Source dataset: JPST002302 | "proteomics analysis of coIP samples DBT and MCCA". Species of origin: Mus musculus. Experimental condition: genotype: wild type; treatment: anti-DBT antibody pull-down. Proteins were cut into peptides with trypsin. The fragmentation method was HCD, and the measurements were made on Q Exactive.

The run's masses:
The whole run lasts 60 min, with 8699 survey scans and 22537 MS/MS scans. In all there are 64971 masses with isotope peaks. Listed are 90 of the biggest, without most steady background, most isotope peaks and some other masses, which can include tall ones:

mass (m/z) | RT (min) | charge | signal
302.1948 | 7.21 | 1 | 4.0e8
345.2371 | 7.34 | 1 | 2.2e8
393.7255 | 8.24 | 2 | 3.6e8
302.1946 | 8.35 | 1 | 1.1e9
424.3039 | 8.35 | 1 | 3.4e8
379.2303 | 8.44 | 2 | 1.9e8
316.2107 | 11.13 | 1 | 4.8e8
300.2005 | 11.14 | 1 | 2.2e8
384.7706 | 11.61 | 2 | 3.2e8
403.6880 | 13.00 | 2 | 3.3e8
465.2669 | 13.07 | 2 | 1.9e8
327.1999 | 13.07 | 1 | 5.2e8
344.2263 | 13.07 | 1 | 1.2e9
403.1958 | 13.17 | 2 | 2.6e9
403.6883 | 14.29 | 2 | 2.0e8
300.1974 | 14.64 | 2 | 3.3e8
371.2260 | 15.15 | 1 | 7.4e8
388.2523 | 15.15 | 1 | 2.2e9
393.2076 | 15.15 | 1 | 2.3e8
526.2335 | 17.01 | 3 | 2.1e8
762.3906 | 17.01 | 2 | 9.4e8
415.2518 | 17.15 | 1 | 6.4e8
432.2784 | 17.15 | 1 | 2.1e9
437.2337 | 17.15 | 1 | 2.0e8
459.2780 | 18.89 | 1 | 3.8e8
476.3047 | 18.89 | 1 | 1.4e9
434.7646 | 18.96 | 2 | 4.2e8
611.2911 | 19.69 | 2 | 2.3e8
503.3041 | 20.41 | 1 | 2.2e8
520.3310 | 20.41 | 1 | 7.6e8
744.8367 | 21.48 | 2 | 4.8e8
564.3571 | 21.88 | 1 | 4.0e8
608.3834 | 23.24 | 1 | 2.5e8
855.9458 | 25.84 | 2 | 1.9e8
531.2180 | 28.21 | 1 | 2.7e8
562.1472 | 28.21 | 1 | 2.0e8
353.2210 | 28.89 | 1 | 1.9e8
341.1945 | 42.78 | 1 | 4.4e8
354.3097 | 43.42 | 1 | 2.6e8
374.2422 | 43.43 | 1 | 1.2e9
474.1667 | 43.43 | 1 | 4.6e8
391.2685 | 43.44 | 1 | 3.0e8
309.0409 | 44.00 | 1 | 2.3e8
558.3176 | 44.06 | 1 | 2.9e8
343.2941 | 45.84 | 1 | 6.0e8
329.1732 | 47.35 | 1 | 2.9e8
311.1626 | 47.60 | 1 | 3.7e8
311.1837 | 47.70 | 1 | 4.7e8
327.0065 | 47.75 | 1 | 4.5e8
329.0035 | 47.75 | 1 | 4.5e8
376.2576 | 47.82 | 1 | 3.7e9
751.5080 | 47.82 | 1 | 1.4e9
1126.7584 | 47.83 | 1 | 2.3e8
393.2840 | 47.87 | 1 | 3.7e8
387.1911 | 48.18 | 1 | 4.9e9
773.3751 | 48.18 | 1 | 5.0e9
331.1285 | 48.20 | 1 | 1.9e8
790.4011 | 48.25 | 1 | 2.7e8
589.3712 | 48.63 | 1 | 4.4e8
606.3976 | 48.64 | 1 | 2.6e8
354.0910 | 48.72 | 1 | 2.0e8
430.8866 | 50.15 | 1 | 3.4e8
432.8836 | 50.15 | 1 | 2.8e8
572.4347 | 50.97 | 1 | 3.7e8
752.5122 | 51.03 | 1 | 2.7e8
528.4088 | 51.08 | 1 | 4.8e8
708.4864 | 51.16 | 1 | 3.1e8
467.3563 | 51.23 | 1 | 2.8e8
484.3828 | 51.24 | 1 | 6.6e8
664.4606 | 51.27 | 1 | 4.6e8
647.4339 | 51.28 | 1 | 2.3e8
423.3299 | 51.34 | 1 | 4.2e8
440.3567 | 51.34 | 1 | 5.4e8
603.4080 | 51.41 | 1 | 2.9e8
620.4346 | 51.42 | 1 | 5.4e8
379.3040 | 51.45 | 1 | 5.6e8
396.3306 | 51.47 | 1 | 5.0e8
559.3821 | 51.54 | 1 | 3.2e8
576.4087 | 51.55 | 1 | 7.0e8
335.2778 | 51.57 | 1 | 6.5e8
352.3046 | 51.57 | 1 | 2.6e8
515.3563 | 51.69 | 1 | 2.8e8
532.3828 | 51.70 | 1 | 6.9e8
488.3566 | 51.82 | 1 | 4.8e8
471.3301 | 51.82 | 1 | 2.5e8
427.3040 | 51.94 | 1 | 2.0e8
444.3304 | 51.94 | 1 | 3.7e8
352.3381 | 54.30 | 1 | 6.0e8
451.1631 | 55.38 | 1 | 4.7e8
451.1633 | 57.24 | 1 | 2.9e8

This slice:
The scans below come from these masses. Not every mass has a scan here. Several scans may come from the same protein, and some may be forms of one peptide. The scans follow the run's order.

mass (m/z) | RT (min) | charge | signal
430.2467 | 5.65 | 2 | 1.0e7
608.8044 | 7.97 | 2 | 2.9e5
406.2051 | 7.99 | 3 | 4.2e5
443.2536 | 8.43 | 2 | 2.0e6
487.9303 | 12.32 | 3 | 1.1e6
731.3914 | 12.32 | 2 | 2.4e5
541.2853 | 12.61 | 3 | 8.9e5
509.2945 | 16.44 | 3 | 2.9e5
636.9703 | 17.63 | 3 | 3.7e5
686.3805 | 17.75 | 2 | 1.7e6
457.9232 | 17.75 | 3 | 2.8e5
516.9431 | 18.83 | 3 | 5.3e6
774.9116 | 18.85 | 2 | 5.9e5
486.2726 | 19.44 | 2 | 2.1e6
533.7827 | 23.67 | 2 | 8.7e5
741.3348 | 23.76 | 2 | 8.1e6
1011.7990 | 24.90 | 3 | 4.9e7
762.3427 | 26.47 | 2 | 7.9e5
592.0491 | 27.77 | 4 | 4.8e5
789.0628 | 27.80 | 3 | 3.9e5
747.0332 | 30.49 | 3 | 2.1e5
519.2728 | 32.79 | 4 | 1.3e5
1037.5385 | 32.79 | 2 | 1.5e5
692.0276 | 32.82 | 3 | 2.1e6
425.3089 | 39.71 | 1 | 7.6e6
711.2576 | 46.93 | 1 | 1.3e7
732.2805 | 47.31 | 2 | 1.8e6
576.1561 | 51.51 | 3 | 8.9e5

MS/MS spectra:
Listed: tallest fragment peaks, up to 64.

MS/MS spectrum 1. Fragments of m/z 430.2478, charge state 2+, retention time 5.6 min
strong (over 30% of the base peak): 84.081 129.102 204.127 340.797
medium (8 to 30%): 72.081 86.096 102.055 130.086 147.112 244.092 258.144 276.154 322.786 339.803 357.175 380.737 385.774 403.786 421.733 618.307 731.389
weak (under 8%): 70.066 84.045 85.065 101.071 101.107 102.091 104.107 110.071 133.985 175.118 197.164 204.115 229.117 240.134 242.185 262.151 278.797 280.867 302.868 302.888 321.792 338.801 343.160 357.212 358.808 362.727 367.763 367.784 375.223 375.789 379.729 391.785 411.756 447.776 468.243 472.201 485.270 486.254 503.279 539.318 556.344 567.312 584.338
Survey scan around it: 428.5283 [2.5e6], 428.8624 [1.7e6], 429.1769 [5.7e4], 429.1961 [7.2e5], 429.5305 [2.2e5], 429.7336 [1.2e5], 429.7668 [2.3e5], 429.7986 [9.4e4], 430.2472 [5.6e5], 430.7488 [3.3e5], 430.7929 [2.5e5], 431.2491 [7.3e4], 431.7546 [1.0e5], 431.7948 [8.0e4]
Plausible peptides:
1. KLDQVEK 0.99
Source protein: ATP synthase peripheral stalk subunit OSCP, mitochondrial (Atp5po, Q9DB20)
Fragment assignments: 72.081 -> immonium V | 84.045 -> immonium E-H2O | 84.081 -> immonium K-NH3 | 86.096 -> immonium L/I | 101.071 -> immonium Q | 101.107 -> a(1) | 102.055 -> immonium E | 129.102 -> y(1)-H2O | 130.086 -> y(1)-NH3 | 147.112 -> y(1) | 242.185 -> b(2) | 258.144 -> y(2)-H2O | 276.154 -> y(2) | 343.160 -> int DQV | 357.175 -> int LDQ | 357.212 -> b(3) | 375.223 -> y(3) | 421.733 -> prec-NH3++ | 468.243 -> b(4)-NH3 | 472.201 -> int DQVE | 485.270 -> b(4) | 486.254 -> y(4)-NH3 | 503.279 -> y(4) | 556.344 -> a(5) | 567.312 -> b(5)-NH3 | 584.338 -> b(5) | 618.307 -> y(5) | 731.389 -> y(6)

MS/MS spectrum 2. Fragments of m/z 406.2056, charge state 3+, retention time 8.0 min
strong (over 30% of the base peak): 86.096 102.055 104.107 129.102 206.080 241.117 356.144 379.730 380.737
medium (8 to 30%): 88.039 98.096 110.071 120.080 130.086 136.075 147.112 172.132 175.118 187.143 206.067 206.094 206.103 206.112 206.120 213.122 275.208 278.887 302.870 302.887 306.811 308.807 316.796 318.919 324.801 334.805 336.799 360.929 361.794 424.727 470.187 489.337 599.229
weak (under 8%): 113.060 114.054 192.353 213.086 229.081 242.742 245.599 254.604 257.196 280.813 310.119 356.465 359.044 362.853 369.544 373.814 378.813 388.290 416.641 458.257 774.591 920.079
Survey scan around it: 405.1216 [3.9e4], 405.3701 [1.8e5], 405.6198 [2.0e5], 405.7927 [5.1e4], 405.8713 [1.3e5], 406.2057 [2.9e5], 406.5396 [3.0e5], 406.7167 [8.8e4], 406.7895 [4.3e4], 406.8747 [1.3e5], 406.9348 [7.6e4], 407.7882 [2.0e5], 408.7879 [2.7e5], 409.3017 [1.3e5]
Plausible peptides:
1. (+26.02)-VDDNEETIKK 0.90
Source protein: Adenylate kinase isoenzyme 1 (Ak1, Q9R0Y5)
Fragment assignments: 86.096 -> immonium L/I | 88.039 -> immonium D | 98.096 -> a(1) | 102.055 -> immonium E | 129.102 -> y(1)-H2O | 130.086 -> y(1)-NH3 | 147.112 -> y(1) | 213.122 -> a(2) | 241.117 -> b(2) | 257.196 -> y(2)-H2O | 275.208 -> y(2) | 356.144 -> b(3) | 388.290 -> y(3) | 470.187 -> b(4) | 489.337 -> y(4) | 599.229 -> b(5)

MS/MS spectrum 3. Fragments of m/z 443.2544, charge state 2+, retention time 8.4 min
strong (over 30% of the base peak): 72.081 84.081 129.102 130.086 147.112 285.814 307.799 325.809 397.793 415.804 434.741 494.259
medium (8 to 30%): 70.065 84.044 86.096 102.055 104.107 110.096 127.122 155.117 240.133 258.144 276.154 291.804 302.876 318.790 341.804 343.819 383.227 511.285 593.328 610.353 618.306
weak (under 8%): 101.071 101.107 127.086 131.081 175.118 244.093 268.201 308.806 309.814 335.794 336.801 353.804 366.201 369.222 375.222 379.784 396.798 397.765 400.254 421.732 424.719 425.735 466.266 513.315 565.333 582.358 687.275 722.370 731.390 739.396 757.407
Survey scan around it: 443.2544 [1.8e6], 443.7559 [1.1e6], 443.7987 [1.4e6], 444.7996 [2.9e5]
Against scan 1, the neutral mass is about 26.01 Da heavier. Recurring here: scan 1's y(1), y(2), y(3), y(5) and y(6). Shifted by that mass: scan 1's b(2) to 268.201, b(3) to 383.227, b(4) to 511.285, b(5) to 610.353.
Plausible peptides:
1. (+26.02)-KLDQVEK 0.90
Source protein: ATP synthase peripheral stalk subunit OSCP, mitochondrial (Atp5po, Q9DB20)
Fragment assignments: 72.081 -> immonium V | 84.044 -> immonium E-H2O | 84.081 -> immonium K-NH3 | 86.096 -> immonium L/I | 101.071 -> immonium Q | 101.107 -> immonium K | 102.055 -> immonium E | 127.122 -> a(1) | 129.102 -> y(1)-H2O | 130.086 -> y(1)-NH3 | 147.112 -> y(1) | 155.117 -> b(1) | 258.144 -> y(2)-H2O | 268.201 -> b(2) | 276.154 -> y(2) | 366.201 -> y(6)++ | 375.222 -> y(3) | 383.227 -> b(3) | 434.741 -> prec-NH3++ | 494.259 -> b(4)-NH3 | 511.285 -> b(4) | 582.358 -> a(5) | 593.328 -> b(5)-NH3 | 610.353 -> b(5) | 618.306 -> y(5) | 722.370 -> b(6)-NH3 | 731.390 -> y(6) | 739.396 -> b(6)

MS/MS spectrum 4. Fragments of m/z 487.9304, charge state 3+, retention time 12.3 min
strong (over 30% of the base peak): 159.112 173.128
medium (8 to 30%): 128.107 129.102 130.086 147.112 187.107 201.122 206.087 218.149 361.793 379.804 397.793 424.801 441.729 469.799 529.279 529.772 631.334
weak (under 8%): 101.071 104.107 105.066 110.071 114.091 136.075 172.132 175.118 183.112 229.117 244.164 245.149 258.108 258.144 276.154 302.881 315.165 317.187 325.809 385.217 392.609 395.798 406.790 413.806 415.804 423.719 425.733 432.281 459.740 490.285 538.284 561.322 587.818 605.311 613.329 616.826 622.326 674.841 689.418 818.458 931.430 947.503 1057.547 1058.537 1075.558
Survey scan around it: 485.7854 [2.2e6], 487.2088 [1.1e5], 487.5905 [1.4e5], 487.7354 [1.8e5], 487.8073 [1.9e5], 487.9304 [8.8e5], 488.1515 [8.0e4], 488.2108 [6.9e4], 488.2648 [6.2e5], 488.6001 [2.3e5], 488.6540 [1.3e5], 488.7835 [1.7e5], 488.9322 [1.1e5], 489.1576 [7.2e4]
Plausible peptides:
1. SISVQQ(+0.98)EKETIAK 0.98
Source protein: ATP synthase peripheral stalk subunit b, mitochondrial (Atp5pb, Q9CQQ7)
Fragment assignments: 101.071 -> immonium Q | 129.102 -> y(1)-H2O | 130.086 -> y(1)-NH3 | 147.112 -> y(1) | 159.112 -> int SV-CO | 173.128 -> a(2) | 183.112 -> b(2)-H2O | 187.107 -> int SV | 201.122 -> b(2) | 218.149 -> y(2) | 258.108 -> int QQ(+0.98) | 258.144 -> int EK | 315.165 -> int SVQ | 432.281 -> y(4) | 529.279 -> y(9)-H2O++ | 529.772 -> y(9)-NH3++ | 538.284 -> y(9)++ | 561.322 -> y(5) | 587.818 -> y(10)++ | 622.326 -> y(11)-H2O++ | 631.334 -> y(11)++ | 689.418 -> y(6) | 818.458 -> y(7) | 947.503 -> y(8) | 1057.547 -> y(9)-H2O | 1058.537 -> y(9)-NH3 | 1075.558 -> y(9)

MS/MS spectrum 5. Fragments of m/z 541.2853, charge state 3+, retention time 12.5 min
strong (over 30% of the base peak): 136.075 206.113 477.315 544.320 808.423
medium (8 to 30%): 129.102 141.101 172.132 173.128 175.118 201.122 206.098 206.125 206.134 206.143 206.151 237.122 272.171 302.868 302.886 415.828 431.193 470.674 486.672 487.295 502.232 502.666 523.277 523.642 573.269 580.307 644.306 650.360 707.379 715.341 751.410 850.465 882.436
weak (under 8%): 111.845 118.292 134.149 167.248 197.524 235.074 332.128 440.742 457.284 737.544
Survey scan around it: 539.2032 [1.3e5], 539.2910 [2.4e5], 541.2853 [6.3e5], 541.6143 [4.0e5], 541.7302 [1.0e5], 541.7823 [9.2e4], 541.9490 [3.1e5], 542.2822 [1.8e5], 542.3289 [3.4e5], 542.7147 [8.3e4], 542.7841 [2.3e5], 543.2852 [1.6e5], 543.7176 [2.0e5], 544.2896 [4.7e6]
Plausible peptides:
1. APSM(+15.99)VAAAVTYSK(+57.02)PR 0.85
2. anything else 0.15
Source protein: ATP synthase F(0) complex subunit g, mitochondrial (Atp5mg, Q9CPQ8)
Fragment assignments: 136.075 -> immonium Y | 141.101 -> a(2) | 175.118 -> y(1) | 272.171 -> y(2) | 332.128 -> int PSM(+15.99) | 431.193 -> int PSM(+15.99)V | 457.284 -> y(3) | 502.232 -> b(5) | 544.320 -> y(4) | 573.269 -> b(6) | 580.307 -> b(7)-CH4SO | 644.306 -> b(7) | 707.379 -> y(5) | 715.341 -> b(8) | 808.423 -> y(6)

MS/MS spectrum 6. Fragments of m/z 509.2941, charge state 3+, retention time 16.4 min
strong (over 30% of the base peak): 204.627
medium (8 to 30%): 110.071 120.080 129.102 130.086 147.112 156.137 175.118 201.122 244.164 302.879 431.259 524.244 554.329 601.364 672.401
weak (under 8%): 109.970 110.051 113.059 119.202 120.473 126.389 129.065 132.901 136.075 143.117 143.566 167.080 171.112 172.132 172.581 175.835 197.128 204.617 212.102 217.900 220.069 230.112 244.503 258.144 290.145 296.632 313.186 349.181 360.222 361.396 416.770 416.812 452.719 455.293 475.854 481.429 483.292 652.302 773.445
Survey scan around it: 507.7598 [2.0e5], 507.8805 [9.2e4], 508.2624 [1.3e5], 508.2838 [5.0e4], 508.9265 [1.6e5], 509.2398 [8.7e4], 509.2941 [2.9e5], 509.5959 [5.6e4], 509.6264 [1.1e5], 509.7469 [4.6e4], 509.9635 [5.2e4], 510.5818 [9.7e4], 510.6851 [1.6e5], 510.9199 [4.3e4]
Plausible peptides:
1. (+26.02)-KGTGIAAQTAGIAAAAK 0.60
2. anything else 0.40
Source protein: Small ribosomal subunit protein uS11m (Mrps11, Q9DCA2), if the peptide is right
Fragment assignments: 129.102 -> y(1)-H2O | 130.086 -> y(1)-NH3 | 147.112 -> y(1) | 201.122 -> y(2)-NH3 | 212.102 -> int TAG-H2O | 230.112 -> int TAG | 313.186 -> b(3) | 360.222 -> y(4) | 431.259 -> y(5) | 455.293 -> a(5) | 483.292 -> b(5) | 554.329 -> b(6) | 601.364 -> y(7) | 672.401 -> y(8) | 773.445 -> y(9)

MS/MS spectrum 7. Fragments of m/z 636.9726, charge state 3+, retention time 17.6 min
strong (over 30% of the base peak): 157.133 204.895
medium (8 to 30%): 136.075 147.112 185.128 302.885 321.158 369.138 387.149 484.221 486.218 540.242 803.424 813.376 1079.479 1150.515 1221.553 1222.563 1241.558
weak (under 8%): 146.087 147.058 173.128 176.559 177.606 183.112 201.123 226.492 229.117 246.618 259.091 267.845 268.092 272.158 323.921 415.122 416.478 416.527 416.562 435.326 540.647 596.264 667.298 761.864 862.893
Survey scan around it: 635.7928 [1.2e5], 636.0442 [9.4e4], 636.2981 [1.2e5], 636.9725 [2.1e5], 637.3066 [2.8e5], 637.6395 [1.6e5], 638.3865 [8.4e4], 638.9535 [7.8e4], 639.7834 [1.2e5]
Plausible peptides:
1. ALDSTTVAAHESEIYC(+71.04)K 0.90
Source protein: Cysteine and glycine-rich protein 3 (Csrp3, P50462)
Fragment assignments: 136.075 -> immonium Y | 147.112 -> y(1) | 157.133 -> a(2) | 173.128 -> int TV-CO | 183.112 -> int TV-H2O | 185.128 -> b(2) | 201.123 -> int TV | 229.117 -> int LD | 272.158 -> a(3) | 321.158 -> y(2) | 484.221 -> y(3) | 540.242 -> y(8)++ | 761.864 -> y(13)++ | 813.376 -> y(6) | 862.893 -> y(15)++ | 1079.479 -> y(8) | 1150.515 -> y(9) | 1221.553 -> y(10) | 1222.563 -> y(10) isotope

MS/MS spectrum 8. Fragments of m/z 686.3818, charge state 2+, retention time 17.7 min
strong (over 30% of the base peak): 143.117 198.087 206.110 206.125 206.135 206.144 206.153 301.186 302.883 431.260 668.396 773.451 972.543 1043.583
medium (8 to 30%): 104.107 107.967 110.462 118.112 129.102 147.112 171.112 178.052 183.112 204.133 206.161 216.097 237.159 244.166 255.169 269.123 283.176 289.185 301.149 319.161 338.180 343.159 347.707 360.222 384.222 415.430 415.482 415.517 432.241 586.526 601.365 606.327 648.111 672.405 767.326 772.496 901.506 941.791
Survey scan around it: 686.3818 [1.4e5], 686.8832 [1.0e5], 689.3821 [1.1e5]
Plausible peptides:
1. GTGIAAQTAGIAAAAK 0.99
Source protein: Small ribosomal subunit protein uS11m (Mrps11, Q9DCA2)
Fragment assignments: 129.102 -> y(1)-H2O | 147.112 -> y(1) | 198.087 -> b(3)-H2O | 216.097 -> b(3) | 289.185 -> y(3) | 301.149 -> int AQT | 360.222 -> y(4) | 384.222 -> int IAAQ | 431.260 -> y(5) | 601.365 -> y(7) | 672.405 -> y(8) | 773.451 -> y(9) | 901.506 -> y(10) | 972.543 -> y(11) | 1043.583 -> y(12)

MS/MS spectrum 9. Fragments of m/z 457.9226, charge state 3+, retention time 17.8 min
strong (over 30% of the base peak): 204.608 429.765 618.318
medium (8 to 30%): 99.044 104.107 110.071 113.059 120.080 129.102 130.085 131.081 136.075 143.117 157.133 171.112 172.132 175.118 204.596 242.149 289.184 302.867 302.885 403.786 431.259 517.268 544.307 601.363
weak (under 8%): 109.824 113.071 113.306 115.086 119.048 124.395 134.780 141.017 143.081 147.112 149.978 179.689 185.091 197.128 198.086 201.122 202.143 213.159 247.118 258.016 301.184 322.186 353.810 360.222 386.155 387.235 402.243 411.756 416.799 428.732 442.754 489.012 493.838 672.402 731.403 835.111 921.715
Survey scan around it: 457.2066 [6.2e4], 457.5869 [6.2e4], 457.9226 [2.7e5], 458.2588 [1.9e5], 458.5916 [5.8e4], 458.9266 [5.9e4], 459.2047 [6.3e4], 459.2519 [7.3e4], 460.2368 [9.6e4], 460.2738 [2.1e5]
Same neutral mass as scan 8, in a different charge state and at about the same time. Shared peaks include that scan's y(1), y(3), y(4), y(5), y(7) and y(8).
Plausible peptides:
1. GTGIAAQTAGIAAAAK 0.90
Source protein: Small ribosomal subunit protein uS11m (Mrps11, Q9DCA2)
Fragment assignments: 129.102 -> y(1)-H2O | 130.085 -> y(1)-NH3 | 131.081 -> a(2) | 147.112 -> y(1) | 198.086 -> b(3)-H2O | 201.122 -> y(2)-NH3 | 289.184 -> y(3) | 301.184 -> y(7)++ | 360.222 -> y(4) | 431.259 -> y(5) | 601.363 -> y(7) | 672.402 -> y(8)

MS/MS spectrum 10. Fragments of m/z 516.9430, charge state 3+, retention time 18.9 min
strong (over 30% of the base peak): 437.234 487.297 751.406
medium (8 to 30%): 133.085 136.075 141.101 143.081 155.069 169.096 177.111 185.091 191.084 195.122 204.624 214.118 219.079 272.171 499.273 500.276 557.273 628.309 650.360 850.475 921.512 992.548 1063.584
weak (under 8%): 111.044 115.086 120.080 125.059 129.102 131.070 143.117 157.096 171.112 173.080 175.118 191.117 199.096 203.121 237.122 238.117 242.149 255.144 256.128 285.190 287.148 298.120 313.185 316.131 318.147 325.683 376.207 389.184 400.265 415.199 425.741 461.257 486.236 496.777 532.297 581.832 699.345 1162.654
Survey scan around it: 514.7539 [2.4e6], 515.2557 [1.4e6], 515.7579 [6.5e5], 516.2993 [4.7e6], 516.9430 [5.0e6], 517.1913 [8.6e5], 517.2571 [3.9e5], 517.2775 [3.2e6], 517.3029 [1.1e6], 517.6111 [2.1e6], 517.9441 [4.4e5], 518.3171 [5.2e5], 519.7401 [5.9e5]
Plausible peptides:
1. APSMVAAAVTYSKPR 0.99
Source protein: ATP synthase F(0) complex subunit g, mitochondrial (Atp5mg, Q9CPQ8)
Fragment assignments: 115.086 -> int AA-CO | 136.075 -> immonium Y | 141.101 -> a(2) | 143.081 -> int AA | 143.117 -> int VA-CO | 157.096 -> int PS-CO | 169.096 -> b(2) | 171.112 -> int VA | 175.118 -> y(1) | 185.091 -> int PS | 191.084 -> int SM-CO | 214.118 -> int AAA | 219.079 -> int SM | 238.117 -> b(3)-H2O | 242.149 -> int VAA | 255.144 -> y(2)-NH3 | 256.128 -> b(3) | 272.171 -> y(2) | 298.120 -> int PSM-H2O | 313.185 -> int SKP | 316.131 -> int PSM | 318.147 -> int SMV | 325.683 -> y(5)++ | 376.207 -> y(6)++ | 389.184 -> int SMVA | 400.265 -> y(3) | 415.199 -> int PSMV | 425.741 -> y(7)++ | 461.257 -> y(8)++ | 486.236 -> b(5) | 487.297 -> y(4) | 496.777 -> y(9)++ | 532.297 -> y(10)++ | 557.273 -> b(6) | 581.832 -> y(11)++ | 628.309 -> b(7) | 650.360 -> y(5) | 699.345 -> b(8) | 751.406 -> y(6) | 850.475 -> y(7) | 921.512 -> y(8) | 992.548 -> y(9) | 1063.584 -> y(10) | 1162.654 -> y(11)

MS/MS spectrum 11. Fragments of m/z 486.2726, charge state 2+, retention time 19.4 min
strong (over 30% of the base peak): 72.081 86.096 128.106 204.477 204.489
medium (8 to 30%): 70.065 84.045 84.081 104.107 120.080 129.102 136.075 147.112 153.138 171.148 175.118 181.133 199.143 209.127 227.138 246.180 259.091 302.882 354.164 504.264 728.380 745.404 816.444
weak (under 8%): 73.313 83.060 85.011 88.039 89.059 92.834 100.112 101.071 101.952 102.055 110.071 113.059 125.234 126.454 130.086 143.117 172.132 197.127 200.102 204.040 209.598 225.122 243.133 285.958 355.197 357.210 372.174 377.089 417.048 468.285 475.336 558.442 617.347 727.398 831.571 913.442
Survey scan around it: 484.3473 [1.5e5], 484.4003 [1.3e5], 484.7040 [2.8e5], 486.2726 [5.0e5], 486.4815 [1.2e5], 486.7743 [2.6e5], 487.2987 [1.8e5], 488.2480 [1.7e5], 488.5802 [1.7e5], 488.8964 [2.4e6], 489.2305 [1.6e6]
Plausible peptides:
1. (+42.01)-IAQLEEVK 0.85
2. anything else 0.15
Source protein: ATP synthase peripheral stalk subunit b, mitochondrial (Atp5pb, Q9CQQ7)
Fragment assignments: 72.081 -> immonium V | 84.045 -> immonium E-H2O | 84.081 -> immonium K-NH3 | 86.096 -> immonium L/I | 101.071 -> immonium Q | 102.055 -> immonium E | 128.106 -> a(1) | 129.102 -> y(1)-H2O | 130.086 -> y(1)-NH3 | 147.112 -> y(1) | 199.143 -> a(2) | 200.102 -> int AQ | 209.127 -> b(2)-H2O | 225.122 -> int LE-H2O | 227.138 -> b(2) | 243.133 -> int LE | 246.180 -> y(2) | 259.091 -> int EE | 354.164 -> int LEE-H2O | 355.197 -> b(3) | 357.210 -> y(3)-H2O | 372.174 -> int LEE | 504.264 -> y(4) | 617.347 -> y(5) | 727.398 -> y(6)-H2O | 728.380 -> y(6)-NH3 | 745.404 -> y(6) | 816.444 -> y(7)

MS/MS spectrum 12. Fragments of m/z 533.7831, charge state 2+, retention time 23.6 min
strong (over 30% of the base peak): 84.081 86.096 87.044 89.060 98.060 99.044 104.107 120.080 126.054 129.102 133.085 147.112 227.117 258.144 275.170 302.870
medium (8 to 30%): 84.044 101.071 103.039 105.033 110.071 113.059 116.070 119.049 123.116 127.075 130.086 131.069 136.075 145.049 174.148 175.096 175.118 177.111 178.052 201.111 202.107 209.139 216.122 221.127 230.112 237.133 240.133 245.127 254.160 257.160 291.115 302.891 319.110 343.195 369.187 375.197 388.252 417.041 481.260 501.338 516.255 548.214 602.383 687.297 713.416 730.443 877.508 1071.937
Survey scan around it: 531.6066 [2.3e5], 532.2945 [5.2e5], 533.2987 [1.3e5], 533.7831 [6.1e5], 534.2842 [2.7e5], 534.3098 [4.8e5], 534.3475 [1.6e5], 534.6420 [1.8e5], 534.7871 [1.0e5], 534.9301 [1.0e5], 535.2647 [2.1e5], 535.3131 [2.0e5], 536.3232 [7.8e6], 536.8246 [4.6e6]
Plausible peptides:
1. (+42.01)-M(+15.99)FQTLIQK 0.99
Source protein: ATP synthase F(0) complex subunit j, mitochondrial (Atp5mj, P56379)
Fragment assignments: 84.044 -> immonium Q-NH3 | 84.081 -> immonium K-NH3 | 86.096 -> immonium L/I | 101.071 -> immonium Q | 120.080 -> immonium F | 129.102 -> y(1)-H2O | 130.086 -> y(1)-NH3 | 147.112 -> y(1) | 257.160 -> y(2)-H2O | 258.144 -> y(2)-NH3 | 275.170 -> y(2) | 319.110 -> b(2)-H2O | 343.195 -> int QTL | 388.252 -> y(3) | 501.338 -> y(4) | 548.214 -> b(4)-H2O | 602.383 -> y(5) | 713.416 -> y(6)-NH3 | 730.443 -> y(6) | 877.508 -> y(7)

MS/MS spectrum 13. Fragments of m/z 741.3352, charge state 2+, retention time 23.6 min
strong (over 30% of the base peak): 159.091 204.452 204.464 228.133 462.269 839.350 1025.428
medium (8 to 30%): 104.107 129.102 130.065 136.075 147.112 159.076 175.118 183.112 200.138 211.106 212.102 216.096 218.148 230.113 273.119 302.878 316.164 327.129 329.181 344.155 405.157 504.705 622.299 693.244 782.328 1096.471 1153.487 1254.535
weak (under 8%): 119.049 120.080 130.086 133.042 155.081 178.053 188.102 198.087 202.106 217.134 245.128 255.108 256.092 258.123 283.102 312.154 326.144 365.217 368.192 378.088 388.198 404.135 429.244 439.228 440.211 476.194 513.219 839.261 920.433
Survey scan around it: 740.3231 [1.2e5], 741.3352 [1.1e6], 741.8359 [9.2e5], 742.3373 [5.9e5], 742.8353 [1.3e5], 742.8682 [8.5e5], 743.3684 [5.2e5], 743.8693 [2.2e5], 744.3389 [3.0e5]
Plausible peptides:
1. LNTGAWGC(+57.02)C(+57.02)PFAK 0.99
Source protein: Progranulin (Grn, P28798)
Fragment assignments: 120.080 -> immonium F | 129.102 -> y(1)-H2O | 130.086 -> y(1)-NH3 | 133.042 -> immonium C(cam) | 147.112 -> y(1) | 159.076 -> int TG | 159.091 -> immonium W | 188.102 -> int NT-CO | 198.087 -> int NT-H2O | 200.138 -> a(2) | 211.106 -> b(2)-NH3 | 212.102 -> int TGA-H2O | 216.096 -> int NT | 217.134 -> int PF-CO | 218.148 -> y(2) | 228.133 -> b(2) | 230.113 -> int TGA | 245.128 -> int PF | 255.108 -> int NTG-H2O | 258.123 -> int AW | 273.119 -> int NTG | 312.154 -> b(3)-NH3 | 316.164 -> int PFA | 329.181 -> b(3) | 344.155 -> int NTGA | 365.217 -> y(3) | 368.192 -> b(4)-H2O | 378.088 -> int GC(+57.02)C(+57.02) | 404.135 -> int WGC(+57.02) | 405.157 -> int C(+57.02)PF | 439.228 -> b(5)-H2O | 440.211 -> b(5)-NH3 | 462.269 -> y(4) | 476.194 -> int C(+57.02)PFA | 504.705 -> y(8)-NH3++ | 513.219 -> y(8)++ | 622.299 -> y(5) | 782.328 -> y(6) | 839.350 -> y(7) | 1025.428 -> y(8) | 1096.471 -> y(9) | 1153.487 -> y(10) | 1254.535 -> y(11)

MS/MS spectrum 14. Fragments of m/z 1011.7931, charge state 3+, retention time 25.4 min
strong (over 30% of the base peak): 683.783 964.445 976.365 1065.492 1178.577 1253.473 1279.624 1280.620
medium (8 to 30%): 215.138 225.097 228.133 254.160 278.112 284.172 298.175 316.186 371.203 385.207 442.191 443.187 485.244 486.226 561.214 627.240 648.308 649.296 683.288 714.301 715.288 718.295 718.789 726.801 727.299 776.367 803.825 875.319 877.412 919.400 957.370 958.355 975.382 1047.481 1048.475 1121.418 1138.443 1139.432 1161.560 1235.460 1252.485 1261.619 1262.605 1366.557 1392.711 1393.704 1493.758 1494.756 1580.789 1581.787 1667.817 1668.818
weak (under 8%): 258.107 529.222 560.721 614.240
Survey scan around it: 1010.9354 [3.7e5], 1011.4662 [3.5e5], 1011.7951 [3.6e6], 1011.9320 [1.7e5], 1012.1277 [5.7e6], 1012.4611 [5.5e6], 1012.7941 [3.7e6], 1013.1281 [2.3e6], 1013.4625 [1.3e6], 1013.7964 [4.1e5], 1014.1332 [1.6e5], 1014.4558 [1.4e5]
Plausible peptides:
1. TPQN(+0.98)SADC(+57.02)TYNLSSTLTLTSTQYNSHK 0.50
2. PTQN(+0.98)SADC(+57.02)TYNLSSTLTLTSTQYNSHK 0.30
3. TPQ(+0.98)NSADC(+57.02)TYNLSSTLTLTSTQYNSHK 0.20
Fragment assignments under the best match: 215.138 -> int TL | 225.097 -> int SH | 228.133 -> int NL | 278.112 -> int YN | 284.172 -> y(2) | 298.175 -> int TLT-H2O | 316.186 -> int TLT | 371.203 -> y(3) | 442.191 -> b(4) | 485.244 -> y(4) | 529.222 -> b(5) | 614.240 -> int PQN(+0.98)SAD | 648.308 -> y(5) | 715.288 -> b(7) | 776.367 -> y(6) | 875.319 -> b(8) | 877.412 -> y(7) | 958.355 -> b(9)-H2O | 964.445 -> y(8) | 976.365 -> b(9) | 1047.481 -> y(9)-H2O | 1048.475 -> y(9)-NH3 | 1065.492 -> y(9) | 1121.418 -> b(10)-H2O | 1139.432 -> b(10) | 1161.560 -> y(10)-NH3 | 1178.577 -> y(10) | 1235.460 -> b(11)-H2O | 1253.473 -> b(11) | 1261.619 -> y(11)-H2O | 1262.605 -> y(11)-NH3 | 1279.624 -> y(11) | 1280.620 -> y(11) isotope | 1366.557 -> b(12) | 1392.711 -> y(12) | 1393.704 -> y(12) isotope | 1493.758 -> y(13) | 1494.756 -> y(13) isotope | 1580.789 -> y(14) | 1581.787 -> y(14) isotope | 1667.817 -> y(15) | 1668.818 -> y(15) isotope

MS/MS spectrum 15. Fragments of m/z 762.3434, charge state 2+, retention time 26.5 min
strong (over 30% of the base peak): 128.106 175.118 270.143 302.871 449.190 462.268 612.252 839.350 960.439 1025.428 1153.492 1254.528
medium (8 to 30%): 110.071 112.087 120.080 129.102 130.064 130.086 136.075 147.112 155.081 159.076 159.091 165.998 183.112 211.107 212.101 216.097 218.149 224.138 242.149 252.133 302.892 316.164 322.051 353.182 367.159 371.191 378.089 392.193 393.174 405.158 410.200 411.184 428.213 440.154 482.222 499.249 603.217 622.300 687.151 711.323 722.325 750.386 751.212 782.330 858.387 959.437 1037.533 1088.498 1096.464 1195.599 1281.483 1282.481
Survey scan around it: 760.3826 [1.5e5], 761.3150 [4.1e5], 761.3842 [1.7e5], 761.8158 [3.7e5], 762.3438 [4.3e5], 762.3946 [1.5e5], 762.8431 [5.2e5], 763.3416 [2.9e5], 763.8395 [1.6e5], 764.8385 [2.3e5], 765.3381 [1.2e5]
Compared with scan 13, the neutral mass is about 42.02 Da heavier. Shared peaks include that scan's y(4), y(5), y(6), y(7), y(8), y(9), y(10) and y(11). Moved by the same mass: scan 13's b(2) to 270.143, b(3) to 371.191.
Plausible peptides:
1. (+42.01)-LNTGAWGC(+57.02)C(+57.02)PFAK 0.85
2. anything else 0.15
Source protein: Progranulin (Grn, P28798)
Fragment assignments: 120.080 -> immonium F | 128.106 -> a(1) | 129.102 -> y(1)-H2O | 130.086 -> y(1)-NH3 | 147.112 -> y(1) | 159.076 -> int TG | 159.091 -> immonium W | 216.097 -> int NT | 218.149 -> y(2) | 242.149 -> a(2) | 252.133 -> b(2)-H2O | 270.143 -> b(2) | 316.164 -> int PFA | 353.182 -> b(3)-H2O | 371.191 -> b(3) | 378.089 -> int GC(+57.02)C(+57.02) | 405.158 -> int C(+57.02)PF | 410.200 -> b(4)-H2O | 411.184 -> b(4)-NH3 | 428.213 -> b(4) | 462.268 -> y(4) | 482.222 -> b(5)-NH3 | 499.249 -> b(5) | 622.300 -> y(5) | 782.330 -> y(6) | 839.350 -> y(7) | 1025.428 -> y(8) | 1096.464 -> y(9) | 1153.492 -> y(10) | 1254.528 -> y(11)

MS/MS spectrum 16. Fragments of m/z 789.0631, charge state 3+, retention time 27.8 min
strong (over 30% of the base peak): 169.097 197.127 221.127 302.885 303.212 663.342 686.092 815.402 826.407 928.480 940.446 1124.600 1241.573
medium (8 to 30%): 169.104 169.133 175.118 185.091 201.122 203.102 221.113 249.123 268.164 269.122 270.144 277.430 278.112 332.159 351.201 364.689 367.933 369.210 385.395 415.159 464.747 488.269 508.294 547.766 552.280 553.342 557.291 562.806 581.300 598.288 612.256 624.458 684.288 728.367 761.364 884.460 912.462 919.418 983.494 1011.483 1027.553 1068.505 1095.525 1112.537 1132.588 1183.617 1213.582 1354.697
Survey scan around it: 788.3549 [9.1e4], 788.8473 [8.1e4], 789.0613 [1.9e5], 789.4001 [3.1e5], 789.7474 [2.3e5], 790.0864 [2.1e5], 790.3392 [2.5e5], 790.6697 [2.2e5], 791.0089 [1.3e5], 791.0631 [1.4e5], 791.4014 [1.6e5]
Plausible peptides:
1. RLETYYNATEPVISFYDKR 0.99
Source protein: Adenylate kinase isoenzyme 1 (Ak1, Q9R0Y5)
Fragment assignments: 169.133 -> int PV-CO | 175.118 -> y(1) | 197.127 -> int PV | 201.122 -> int IS | 278.112 -> int YN | 303.212 -> y(2) | 364.689 -> y(5)++ | 464.747 -> y(7)++ | 547.766 -> b(9)-H2O++ | 562.806 -> y(9)++ | 581.300 -> y(4) | 663.342 -> b(5) | 728.367 -> y(5) | 815.402 -> y(6) | 826.407 -> b(6) | 928.480 -> y(7) | 940.446 -> b(7) | 983.494 -> a(8) | 1011.483 -> b(8) | 1027.553 -> y(8) | 1112.537 -> b(9) | 1124.600 -> y(9) | 1213.582 -> a(10) | 1241.573 -> b(10) | 1354.697 -> y(11)

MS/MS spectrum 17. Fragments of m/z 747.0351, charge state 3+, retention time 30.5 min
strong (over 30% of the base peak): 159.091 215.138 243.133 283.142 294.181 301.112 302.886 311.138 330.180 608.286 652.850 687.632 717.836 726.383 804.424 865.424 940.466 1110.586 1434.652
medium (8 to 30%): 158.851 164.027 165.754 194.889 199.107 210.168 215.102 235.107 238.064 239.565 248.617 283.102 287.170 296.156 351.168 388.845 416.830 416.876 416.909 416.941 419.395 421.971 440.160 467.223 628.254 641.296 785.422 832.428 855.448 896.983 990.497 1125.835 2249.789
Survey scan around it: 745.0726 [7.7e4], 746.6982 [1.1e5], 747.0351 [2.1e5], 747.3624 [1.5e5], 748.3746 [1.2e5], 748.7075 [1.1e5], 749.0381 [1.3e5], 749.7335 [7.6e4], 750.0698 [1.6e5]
Plausible peptides:
1. FSLYPPVPGQESSLQWAGM(+15.99)K via the M+1 peak 0.60
2. anything else 0.40
Source protein: Small ribosomal subunit protein uS11m (Mrps11, Q9DCA2), if the peptide is right
Fragment assignments: 159.091 -> immonium W | 235.107 -> b(2) | 287.170 -> y(3)-CH4SO | 330.180 -> b(3)-H2O | 351.168 -> y(3) | 608.286 -> y(5) | 717.836 -> y(13)++ | 785.422 -> y(7)-CH4SO | 804.424 -> b(7) | 1434.652 -> y(13)

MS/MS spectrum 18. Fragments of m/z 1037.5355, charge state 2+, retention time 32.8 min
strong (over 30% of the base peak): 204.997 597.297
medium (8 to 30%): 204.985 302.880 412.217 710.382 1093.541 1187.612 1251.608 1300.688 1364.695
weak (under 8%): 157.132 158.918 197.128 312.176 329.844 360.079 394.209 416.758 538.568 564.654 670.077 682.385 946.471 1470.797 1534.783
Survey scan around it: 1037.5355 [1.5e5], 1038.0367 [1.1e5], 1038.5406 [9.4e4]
Plausible peptides:
1. (+26.02)-LGNTQGIISAFSTIM(+15.99)SVHR 0.90
Source protein: ATP synthase peripheral stalk subunit OSCP, mitochondrial (Atp5po, Q9DB20)
Fragment assignments: 197.128 -> b(2) | 312.176 -> y(2) | 394.209 -> b(4)-H2O | 412.217 -> b(4) | 597.297 -> b(6) | 682.385 -> a(7) | 710.382 -> b(7) | 946.471 -> y(8) | 1093.541 -> y(9) | 1187.612 -> y(11)-CH4SO | 1251.608 -> y(11) | 1300.688 -> y(12)-CH4SO | 1364.695 -> y(12) | 1470.797 -> y(14)-CH4SO

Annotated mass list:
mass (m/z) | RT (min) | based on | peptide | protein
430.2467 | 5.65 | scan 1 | KLDQVEK | Atp5po
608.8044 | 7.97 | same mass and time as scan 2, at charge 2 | (+26.02)-VDDNEETIKK | Ak1
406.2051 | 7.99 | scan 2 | (+26.02)-VDDNEETIKK | Ak1
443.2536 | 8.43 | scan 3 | (+26.02)-KLDQVEK | Atp5po
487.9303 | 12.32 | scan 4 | SISVQQ(+0.98)EKETIAK | Atp5pb
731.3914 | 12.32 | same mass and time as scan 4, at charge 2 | SISVQQ(+0.98)EKETIAK | Atp5pb
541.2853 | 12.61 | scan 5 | APSM(+15.99)VAAAVTYSK(+57.02)PR | Atp5mg
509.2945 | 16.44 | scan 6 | (+26.02)-KGTGIAAQTAGIAAAAK (uncertain) | Mrps11, if the peptide is right
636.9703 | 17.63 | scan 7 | ALDSTTVAAHESEIYC(+71.04)K | Csrp3
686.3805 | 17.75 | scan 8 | GTGIAAQTAGIAAAAK | Mrps11
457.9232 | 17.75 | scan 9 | GTGIAAQTAGIAAAAK | Mrps11
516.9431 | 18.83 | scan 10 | APSMVAAAVTYSKPR | Atp5mg
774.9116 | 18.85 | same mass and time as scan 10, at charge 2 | APSMVAAAVTYSKPR | Atp5mg
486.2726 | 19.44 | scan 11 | (+42.01)-IAQLEEVK | Atp5pb
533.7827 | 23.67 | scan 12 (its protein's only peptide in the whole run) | (+42.01)-M(+15.99)FQTLIQK | Atp5mj (rests on one peptide)
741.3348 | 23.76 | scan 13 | LNTGAWGC(+57.02)C(+57.02)PFAK | Grn
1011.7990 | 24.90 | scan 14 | TPQN(+0.98)SADC(+57.02)TYNLSSTLTLTSTQYNSHK (only a guess) | -
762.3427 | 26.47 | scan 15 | (+42.01)-LNTGAWGC(+57.02)C(+57.02)PFAK | Grn
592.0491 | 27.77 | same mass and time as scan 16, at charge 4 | RLETYYNATEPVISFYDKR | Ak1
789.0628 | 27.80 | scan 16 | RLETYYNATEPVISFYDKR | Ak1
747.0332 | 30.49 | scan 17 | FSLYPPVPGQESSLQWAGM(+15.99)K via the M+1 peak (uncertain) | Mrps11, if the peptide is right
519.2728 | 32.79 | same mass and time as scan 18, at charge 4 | (+26.02)-LGNTQGIISAFSTIM(+15.99)SVHR | Atp5po
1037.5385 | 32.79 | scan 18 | (+26.02)-LGNTQGIISAFSTIM(+15.99)SVHR | Atp5po
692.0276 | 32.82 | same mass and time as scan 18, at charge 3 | (+26.02)-LGNTQGIISAFSTIM(+15.99)SVHR | Atp5po
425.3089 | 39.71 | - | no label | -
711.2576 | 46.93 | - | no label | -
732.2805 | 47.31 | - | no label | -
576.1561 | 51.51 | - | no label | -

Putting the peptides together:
- Scans 1, 3 and 18: 2 peptides of ATP synthase peripheral stalk subunit OSCP, mitochondrial (Atp5po, Q9DB20). These scans cover residues 54-60 and 118-136 of its 213 residues.
- Scans 2 and 16: 2 peptides of Adenylate kinase isoenzyme 1 (Ak1, Q9R0Y5). These scans cover residues 139-167 of its 194 residues.
- Scans 4 and 11: 2 peptides of ATP synthase peripheral stalk subunit b, mitochondrial (Atp5pb, Q9CQQ7). These scans cover residues 132-139 and 226-238 of its 256 residues.